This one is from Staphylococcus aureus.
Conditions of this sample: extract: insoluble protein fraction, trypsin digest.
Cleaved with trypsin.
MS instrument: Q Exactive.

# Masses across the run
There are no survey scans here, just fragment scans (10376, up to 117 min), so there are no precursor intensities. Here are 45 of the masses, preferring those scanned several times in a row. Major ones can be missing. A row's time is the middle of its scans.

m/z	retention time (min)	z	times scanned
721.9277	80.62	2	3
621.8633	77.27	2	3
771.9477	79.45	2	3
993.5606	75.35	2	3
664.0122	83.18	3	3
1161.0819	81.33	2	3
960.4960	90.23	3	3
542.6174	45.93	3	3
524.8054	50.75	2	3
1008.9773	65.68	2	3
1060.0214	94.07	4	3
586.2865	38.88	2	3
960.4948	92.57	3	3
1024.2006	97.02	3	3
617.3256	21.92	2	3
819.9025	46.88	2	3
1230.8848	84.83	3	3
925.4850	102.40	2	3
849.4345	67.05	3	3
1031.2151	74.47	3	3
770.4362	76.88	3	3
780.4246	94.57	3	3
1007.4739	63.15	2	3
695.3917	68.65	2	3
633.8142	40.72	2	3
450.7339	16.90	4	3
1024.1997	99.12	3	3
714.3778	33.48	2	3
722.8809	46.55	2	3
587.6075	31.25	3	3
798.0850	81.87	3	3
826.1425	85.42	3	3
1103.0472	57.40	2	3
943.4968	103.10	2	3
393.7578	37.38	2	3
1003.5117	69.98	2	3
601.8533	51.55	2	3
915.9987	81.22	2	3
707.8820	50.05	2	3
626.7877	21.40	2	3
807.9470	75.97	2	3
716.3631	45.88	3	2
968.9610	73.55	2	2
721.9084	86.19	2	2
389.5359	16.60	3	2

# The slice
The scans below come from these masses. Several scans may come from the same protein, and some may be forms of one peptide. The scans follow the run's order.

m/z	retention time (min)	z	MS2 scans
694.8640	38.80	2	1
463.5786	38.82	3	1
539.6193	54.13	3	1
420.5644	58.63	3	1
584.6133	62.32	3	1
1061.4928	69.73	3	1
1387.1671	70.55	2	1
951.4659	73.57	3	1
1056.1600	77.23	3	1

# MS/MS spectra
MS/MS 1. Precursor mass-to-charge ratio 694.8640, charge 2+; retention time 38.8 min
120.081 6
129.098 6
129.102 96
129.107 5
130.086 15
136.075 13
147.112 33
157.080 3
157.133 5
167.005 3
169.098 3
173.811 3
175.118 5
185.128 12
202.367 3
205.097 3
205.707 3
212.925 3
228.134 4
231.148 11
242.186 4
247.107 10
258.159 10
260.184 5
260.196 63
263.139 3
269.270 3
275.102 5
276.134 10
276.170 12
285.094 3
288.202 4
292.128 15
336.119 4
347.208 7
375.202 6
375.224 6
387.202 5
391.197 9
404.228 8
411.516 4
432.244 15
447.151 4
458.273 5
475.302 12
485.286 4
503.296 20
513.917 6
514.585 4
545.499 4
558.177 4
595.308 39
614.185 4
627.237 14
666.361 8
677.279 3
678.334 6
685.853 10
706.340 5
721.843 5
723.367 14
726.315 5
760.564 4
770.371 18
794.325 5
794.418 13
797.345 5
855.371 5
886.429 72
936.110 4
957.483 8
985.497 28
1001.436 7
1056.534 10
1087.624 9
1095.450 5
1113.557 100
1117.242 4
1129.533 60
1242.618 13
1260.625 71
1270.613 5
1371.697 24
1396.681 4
Peak assignments:
147.112	y1 +K
260.196	y2 +I
375.224	y3 +D
432.244	y4 +G
595.308	y5 +Y
723.367	y6 +Q
886.429	y7 +Y
985.497	y8 +V
1056.534	y9 +A
1113.557	y10 +G
1260.625	y11 +F
276.170	b2 +KF
404.228	b4 +GA
503.296	b5 +V
666.361	b6 +Y
794.418	b7 +Q
957.483	b8 +Y
1129.533	b10 +GD
1242.618	b11 +I
129.102	y1-H2O
130.086	y1-NH3
242.186	y2-H2O
706.340	y6-NH3
258.159	b2-H2O
387.202	b4-NH3
485.286	b5-H2O
475.302	a5
685.853	precursor-H2O^2
205.097	int. FG
228.134	int. GAV
263.139	int. VY
276.134	int. FGA
292.128	int. YQ
336.119	int. YGD
375.202	int. FGAV
391.197	int. VYQ
120.081	immonium F
136.075	immonium Y
Match: KFGAVYQYGDIK 0.99
From: Thioredoxin reductase (trxB, P66010)

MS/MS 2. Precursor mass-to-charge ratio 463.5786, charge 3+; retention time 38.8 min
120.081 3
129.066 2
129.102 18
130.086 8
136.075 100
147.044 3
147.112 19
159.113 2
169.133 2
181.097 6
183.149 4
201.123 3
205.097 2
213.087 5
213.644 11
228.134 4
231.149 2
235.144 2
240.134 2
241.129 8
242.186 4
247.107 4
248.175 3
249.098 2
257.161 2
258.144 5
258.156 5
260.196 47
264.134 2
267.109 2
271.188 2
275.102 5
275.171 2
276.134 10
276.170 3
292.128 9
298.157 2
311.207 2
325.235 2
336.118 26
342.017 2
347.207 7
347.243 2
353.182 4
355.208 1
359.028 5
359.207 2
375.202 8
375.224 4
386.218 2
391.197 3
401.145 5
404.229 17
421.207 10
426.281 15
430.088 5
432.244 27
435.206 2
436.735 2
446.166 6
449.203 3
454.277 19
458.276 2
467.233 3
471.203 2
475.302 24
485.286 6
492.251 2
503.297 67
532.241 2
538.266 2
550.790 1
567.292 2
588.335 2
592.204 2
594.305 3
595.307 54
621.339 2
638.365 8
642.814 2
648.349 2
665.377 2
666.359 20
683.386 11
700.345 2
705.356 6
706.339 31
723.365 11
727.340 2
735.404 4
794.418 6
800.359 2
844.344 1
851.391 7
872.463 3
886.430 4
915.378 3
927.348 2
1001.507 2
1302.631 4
The same neutral mass as scan 1, at another charge and at about the same time. The peaks in common include that scan's b7, y1, y2, y3, y4, y5, y6 and y7.
Peak assignments:
147.112	y1 +K
260.196	y2 +I
375.224	y3 +D
432.244	y4 +G
595.307	y5 +Y
298.157	y5^2
723.365	y6 +Q
886.430	y7 +Y
276.170	b2 +KF
404.229	b4 +GA
503.297	b5 +V
666.359	b6 +Y
794.418	b7 +Q
129.102	y1-H2O
130.086	y1-NH3
242.186	y2-H2O
705.356	y6-H2O
706.339	y6-NH3
353.182	y6-H2O^2
435.206	y7-NH3^2
258.156	b2-H2O
386.218	b4-H2O
485.286	b5-H2O
648.349	b6-H2O
248.175	a2
475.302	a5
638.365	a6
129.066	int. GA
205.097	int. FG
228.134	int. GAV
264.134	int. YQ-CO
276.134	int. FGA
292.128	int. YQ
336.118	int. YGD
375.202	int. FGAV
391.197	int. VYQ
449.203	int. YGDI
120.081	immonium F
136.075	immonium Y
Match: KFGAVYQYGDIK 0.99
From: Thioredoxin reductase (trxB, P66010)

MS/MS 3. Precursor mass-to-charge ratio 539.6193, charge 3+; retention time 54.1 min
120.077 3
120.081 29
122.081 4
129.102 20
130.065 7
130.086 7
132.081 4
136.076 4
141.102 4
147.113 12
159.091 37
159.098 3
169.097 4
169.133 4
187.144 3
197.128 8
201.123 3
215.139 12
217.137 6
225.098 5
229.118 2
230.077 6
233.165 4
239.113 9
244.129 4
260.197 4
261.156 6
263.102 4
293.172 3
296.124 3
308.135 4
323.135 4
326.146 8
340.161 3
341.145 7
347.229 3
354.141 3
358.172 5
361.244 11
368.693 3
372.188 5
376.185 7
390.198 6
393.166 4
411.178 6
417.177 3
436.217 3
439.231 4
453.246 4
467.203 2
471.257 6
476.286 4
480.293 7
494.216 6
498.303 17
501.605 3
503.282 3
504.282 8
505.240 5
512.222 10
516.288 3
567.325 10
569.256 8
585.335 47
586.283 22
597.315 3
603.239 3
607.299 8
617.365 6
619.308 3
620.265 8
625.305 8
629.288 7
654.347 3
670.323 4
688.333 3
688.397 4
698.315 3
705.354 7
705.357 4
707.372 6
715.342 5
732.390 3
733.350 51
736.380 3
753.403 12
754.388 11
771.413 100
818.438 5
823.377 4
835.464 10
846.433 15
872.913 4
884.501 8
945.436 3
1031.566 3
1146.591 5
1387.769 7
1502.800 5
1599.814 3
Peak assignments:
147.113	y1 +K
260.197	y2 +L
361.244	y3 +T
498.303	y4 +H
585.335	y5 +S
293.172	y5^2
771.413	y6 +W
884.501	y7 +I
1031.566	y8 +F
516.288	y8^2
1146.591	y9 +D
1387.769	y11 +KI
1502.800	y12 +D
501.605	y12^3
230.077	b2 +ND
358.172	b3 +K
471.257	b4 +I
586.283	b5 +D
733.350	b6 +F
846.433	b7 +I
129.102	y1-H2O
130.086	y1-NH3
480.293	y4-H2O
567.325	y5-H2O
753.403	y6-H2O
754.388	y6-NH3
340.161	b3-H2O
341.145	b3-NH3
453.246	b4-H2O
569.256	b5-NH3
715.342	b6-H2O
670.323	b11-H2O^2
705.357	a6
818.438	a7
187.144	int. TL-CO
197.128	int. TL-H2O
201.123	int. ID-CO
215.139	int. TL
225.098	int. SH
229.118	int. ID
239.113	int. HT
244.129	int. DK
263.102	int. DF
308.135	int. SHT-H2O
326.146	int. SHT
376.185	int. IDF
393.166	int. WSH-H2O
411.178	int. WSH
439.231	int. SHTL
504.282	int. KIDF
512.222	int. WSHT
120.081	immonium F
159.091	immonium W
Match: NDKIDFIWSHTLK 0.99
From: Thioredoxin reductase (trxB, P66010)

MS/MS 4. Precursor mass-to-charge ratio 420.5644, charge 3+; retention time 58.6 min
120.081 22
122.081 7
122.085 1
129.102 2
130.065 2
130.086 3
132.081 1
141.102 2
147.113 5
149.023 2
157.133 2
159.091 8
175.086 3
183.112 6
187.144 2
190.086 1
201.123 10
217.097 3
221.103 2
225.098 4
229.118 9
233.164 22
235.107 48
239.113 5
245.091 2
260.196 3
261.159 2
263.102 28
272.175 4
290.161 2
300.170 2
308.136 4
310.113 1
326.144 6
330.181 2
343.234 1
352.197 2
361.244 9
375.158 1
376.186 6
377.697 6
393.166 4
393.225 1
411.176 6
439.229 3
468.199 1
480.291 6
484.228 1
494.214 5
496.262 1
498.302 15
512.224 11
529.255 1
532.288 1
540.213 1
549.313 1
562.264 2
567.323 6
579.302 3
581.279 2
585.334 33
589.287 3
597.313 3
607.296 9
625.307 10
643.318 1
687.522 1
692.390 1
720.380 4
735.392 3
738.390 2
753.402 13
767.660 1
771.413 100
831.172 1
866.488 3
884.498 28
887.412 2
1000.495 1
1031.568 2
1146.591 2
Against scan 3, the neutral mass is about 357.16 Da lighter. Recurring here: scan 3's y2, y3, y4, y5, y6, y7, y8 and y9. Moved by the same mass: scan 3's b5 to 229.118 (b2 here), b6 to 376.186 (b3 here).
Peak assignments:
147.113	y1 +K
260.196	y2 +L
361.244	y3 +T
498.302	y4 +H
585.334	y5 +S
771.413	y6 +W
884.498	y7 +I
1031.568	y8 +F
1146.591	y9 +D
229.118	b2 +ID
376.186	b3 +F
1000.495	b8
129.102	y1-H2O
130.086	y1-NH3
343.234	y3-H2O
480.291	y4-H2O
567.323	y5-H2O
753.402	y6-H2O
377.697	y6-NH3^2
866.488	y7-H2O
201.123	a2
221.103	int. HT-H2O
225.098	int. SH
233.164	int. FI-CO
235.107	int. DF-CO
239.113	int. HT
261.159	int. FI
263.102	int. DF
272.175	int. IW-CO
300.170	int. IW
308.136	int. SHT-H2O
326.144	int. SHT
352.197	int. HTL
393.166	int. WSH-H2O
411.176	int. WSH
439.229	int. SHTL
512.224	int. WSHT
562.264	int. DFIW
120.081	immonium F
159.091	immonium W
Match: IDFIWSHTLK 0.99
From: Thioredoxin reductase (trxB, P66010)

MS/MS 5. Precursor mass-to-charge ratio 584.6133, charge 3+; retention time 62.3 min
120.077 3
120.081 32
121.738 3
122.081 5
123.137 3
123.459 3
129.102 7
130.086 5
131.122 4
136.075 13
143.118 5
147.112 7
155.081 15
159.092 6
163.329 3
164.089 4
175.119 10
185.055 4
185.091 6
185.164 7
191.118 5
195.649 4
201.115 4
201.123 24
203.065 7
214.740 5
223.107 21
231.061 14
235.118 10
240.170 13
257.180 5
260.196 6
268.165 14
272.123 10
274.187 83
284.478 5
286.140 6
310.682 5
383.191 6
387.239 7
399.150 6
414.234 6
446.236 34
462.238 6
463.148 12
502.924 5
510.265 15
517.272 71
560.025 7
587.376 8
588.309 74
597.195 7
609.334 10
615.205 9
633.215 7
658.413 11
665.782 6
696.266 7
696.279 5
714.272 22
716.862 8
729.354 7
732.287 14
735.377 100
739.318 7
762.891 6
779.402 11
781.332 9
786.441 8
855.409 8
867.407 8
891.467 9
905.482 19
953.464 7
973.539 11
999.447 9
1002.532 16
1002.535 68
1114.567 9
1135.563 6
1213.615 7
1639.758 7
Peak assignments:
175.119	y1 +R
274.187	y2 +V
446.236	y4 +GD
517.272	y5 +A
588.309	y6 +A
735.377	y7 +F
905.482	y9 +GI
1002.535	y10 +P
231.061	b2 +DD
463.148	b4 +MT
633.215	b6-H2O
732.287	b7-H2O
999.447	b10-H2O
203.065	a2
155.081	int. PG
268.165	int. PGI
272.123	int. GDV
120.081	immonium F
Match: DDMTTSVPGIFAAGDVR 0.99
From: Thioredoxin reductase (trxB, P66010)

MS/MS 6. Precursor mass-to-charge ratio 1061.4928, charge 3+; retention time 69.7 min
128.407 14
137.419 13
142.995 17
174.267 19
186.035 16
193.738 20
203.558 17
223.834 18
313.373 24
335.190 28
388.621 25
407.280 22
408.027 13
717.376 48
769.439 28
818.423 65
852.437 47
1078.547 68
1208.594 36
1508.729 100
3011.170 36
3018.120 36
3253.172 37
Peak assignments:
335.190	y3 +STK
717.376	y7
818.423	y8 +T
1078.547	y10 +M[Oxidation]I
1508.729	y14
Match: GIPGGQMANTEEVENFPGFEM[Oxidation]ITGPDLSTK 0.60; something else 0.40
From: Thioredoxin reductase (trxB, P66010), if the peptide is right

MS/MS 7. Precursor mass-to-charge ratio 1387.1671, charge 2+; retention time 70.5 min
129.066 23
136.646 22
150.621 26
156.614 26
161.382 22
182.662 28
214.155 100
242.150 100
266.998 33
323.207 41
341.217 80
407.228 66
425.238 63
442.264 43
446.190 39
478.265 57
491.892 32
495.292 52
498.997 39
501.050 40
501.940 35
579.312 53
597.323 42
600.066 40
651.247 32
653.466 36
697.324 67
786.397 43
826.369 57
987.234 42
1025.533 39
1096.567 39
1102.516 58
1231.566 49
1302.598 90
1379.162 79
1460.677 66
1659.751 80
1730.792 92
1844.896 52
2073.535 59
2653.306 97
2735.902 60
Peak assignments:
697.324	y6
826.369	y7 +E
1102.516	y9 +YI
1231.566	y10 +E
1302.598	y11 +A
1460.677	y13 +SA
1659.751	y15 +AQ
1730.792	y16 +A
242.150	b2 +QI
341.217	b3 +V
442.264	b4 +T
786.397	b8
323.207	b3-H2O
425.238	b4-NH3
495.292	b5-H2O
597.323	b6-NH3
1025.533	b11-H2O
1096.567	b12-H2O
214.155	a2
Match: QIVTATGDGSIAAQSAAEYIEHLNDQA 0.90
From: Thioredoxin reductase (trxB, P66010)

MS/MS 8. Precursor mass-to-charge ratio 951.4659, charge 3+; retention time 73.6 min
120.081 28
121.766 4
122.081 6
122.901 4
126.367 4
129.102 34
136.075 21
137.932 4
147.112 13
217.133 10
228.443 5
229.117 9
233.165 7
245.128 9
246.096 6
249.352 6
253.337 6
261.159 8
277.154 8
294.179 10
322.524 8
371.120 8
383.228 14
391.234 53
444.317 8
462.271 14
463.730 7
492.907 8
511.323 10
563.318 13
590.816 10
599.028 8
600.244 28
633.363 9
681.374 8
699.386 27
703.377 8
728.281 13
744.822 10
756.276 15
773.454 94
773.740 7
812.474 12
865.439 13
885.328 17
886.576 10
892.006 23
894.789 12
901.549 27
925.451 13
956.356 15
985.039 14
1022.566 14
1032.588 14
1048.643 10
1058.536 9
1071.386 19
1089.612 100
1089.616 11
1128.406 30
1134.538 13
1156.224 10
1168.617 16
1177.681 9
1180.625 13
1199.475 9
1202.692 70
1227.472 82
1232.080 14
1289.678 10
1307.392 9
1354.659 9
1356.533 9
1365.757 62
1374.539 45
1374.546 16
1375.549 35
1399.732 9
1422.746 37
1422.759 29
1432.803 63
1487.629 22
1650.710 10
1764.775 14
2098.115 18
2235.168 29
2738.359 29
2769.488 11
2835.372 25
Peak assignments:
147.112	y1 +K
294.179	y2 +F
391.234	y3 +P
462.271	y4 +A
563.318	y5 +T
773.454	y7 +PL
901.549	y8 +K
1032.588	y9 +M
1089.612	y10 +G
1202.692	y11 +I
1365.757	y12 +Y
756.276	b7
885.328	b8 +E
956.356	b9 +A
1071.386	b10 +D
1128.406	b11 +G
1227.472	b12 +V
1374.546	b13 +F
1487.629	b14 +I
129.102	y1-H2O
277.154	y2-NH3
371.120	b4-H2O
1356.533	b13-H2O
728.281	a7
1199.475	a12
217.133	int. PF-CO
233.165	int. FI-CO
245.128	int. PF
261.159	int. FI
383.228	int. PLTA
120.081	immonium F
136.075	immonium Y
Match: DGSEETHEADGVFIYIGMKPLTAPFK 0.99
From: Thioredoxin reductase (trxB, P66010)

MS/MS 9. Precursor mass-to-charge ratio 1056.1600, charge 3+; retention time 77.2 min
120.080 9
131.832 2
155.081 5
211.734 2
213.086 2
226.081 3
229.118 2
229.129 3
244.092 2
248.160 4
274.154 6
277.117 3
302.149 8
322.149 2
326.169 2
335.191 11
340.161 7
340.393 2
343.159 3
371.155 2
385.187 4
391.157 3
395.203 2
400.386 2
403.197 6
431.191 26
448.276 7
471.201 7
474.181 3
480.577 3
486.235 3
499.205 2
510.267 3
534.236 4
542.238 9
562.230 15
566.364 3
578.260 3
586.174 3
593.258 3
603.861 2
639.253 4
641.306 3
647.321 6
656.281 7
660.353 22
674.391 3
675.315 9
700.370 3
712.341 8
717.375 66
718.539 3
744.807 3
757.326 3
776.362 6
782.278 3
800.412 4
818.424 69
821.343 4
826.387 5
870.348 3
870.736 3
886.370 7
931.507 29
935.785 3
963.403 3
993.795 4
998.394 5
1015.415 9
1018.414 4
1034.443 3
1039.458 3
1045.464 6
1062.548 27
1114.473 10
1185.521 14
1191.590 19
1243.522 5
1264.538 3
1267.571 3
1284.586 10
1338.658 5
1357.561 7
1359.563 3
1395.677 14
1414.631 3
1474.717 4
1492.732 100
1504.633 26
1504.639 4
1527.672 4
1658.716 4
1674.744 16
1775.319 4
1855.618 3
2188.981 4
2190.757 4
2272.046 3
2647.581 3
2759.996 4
Peak assignments:
248.160	y2 +TK
335.191	y3 +S
448.276	y4 +L
660.353	y6 +PD
717.375	y7 +G
818.424	y8 +T
931.507	y9 +I
1062.548	y10 +M
1191.590	y11 +E
1338.658	y12 +F
1395.677	y13 +G
1492.732	y14 +P
510.267	b6
641.306	b7 +M
712.341	b8 +A
826.387	b9 +N
1185.521	b12 +TEE
1284.586	b13 +V
1527.672	b15 +EN
1674.744	b16 +F
800.412	y8-H2O
1474.717	y14-H2O
1039.458	b11-NH3
1267.571	b13-NH3
155.081	int. PG
213.086	int. PD
226.081	int. EN-H2O
229.118	int. EV
244.092	int. EN
277.117	int. FE
302.149	int. FPG
326.169	int. PDL
340.161	int. PGGQ
343.159	int. VEN
371.155	int. TGPD
391.157	int. ENF
403.197	int. MITG
431.191	int. PGFE
471.201	int. PGGQM
474.181	int. NTEE
542.238	int. PGGQMA
562.230	int. PGFEM
675.315	int. PGFEMI
120.080	immonium F
Match: GIPGGQMANTEEVENFPGFEMITGPDLSTK 0.99
From: Thioredoxin reductase (trxB, P66010)

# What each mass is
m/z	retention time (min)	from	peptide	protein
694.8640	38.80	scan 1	KFGAVYQYGDIK	trxB
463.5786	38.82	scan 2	KFGAVYQYGDIK	trxB
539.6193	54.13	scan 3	NDKIDFIWSHTLK	trxB
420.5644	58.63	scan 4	IDFIWSHTLK	trxB
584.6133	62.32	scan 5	DDMTTSVPGIFAAGDVR	trxB
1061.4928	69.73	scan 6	GIPGGQMANTEEVENFPGFEM[Oxidation]ITGPDLSTK (uncertain)	trxB, if the peptide is right
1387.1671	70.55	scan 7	QIVTATGDGSIAAQSAAEYIEHLNDQA	trxB
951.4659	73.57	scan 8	DGSEETHEADGVFIYIGMKPLTAPFK	trxB
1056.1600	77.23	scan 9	GIPGGQMANTEEVENFPGFEMITGPDLSTK	trxB

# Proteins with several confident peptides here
- Scans 1, 2, 3, 4, 5, 7, 8 and 9: 7 peptides of Thioredoxin reductase (trxB, P66010). These scans cover residues 37-66, 73-84, 192-204, 223-248, 263-279 and 285-311 of its 311 residues. Scan 6 may belong here too.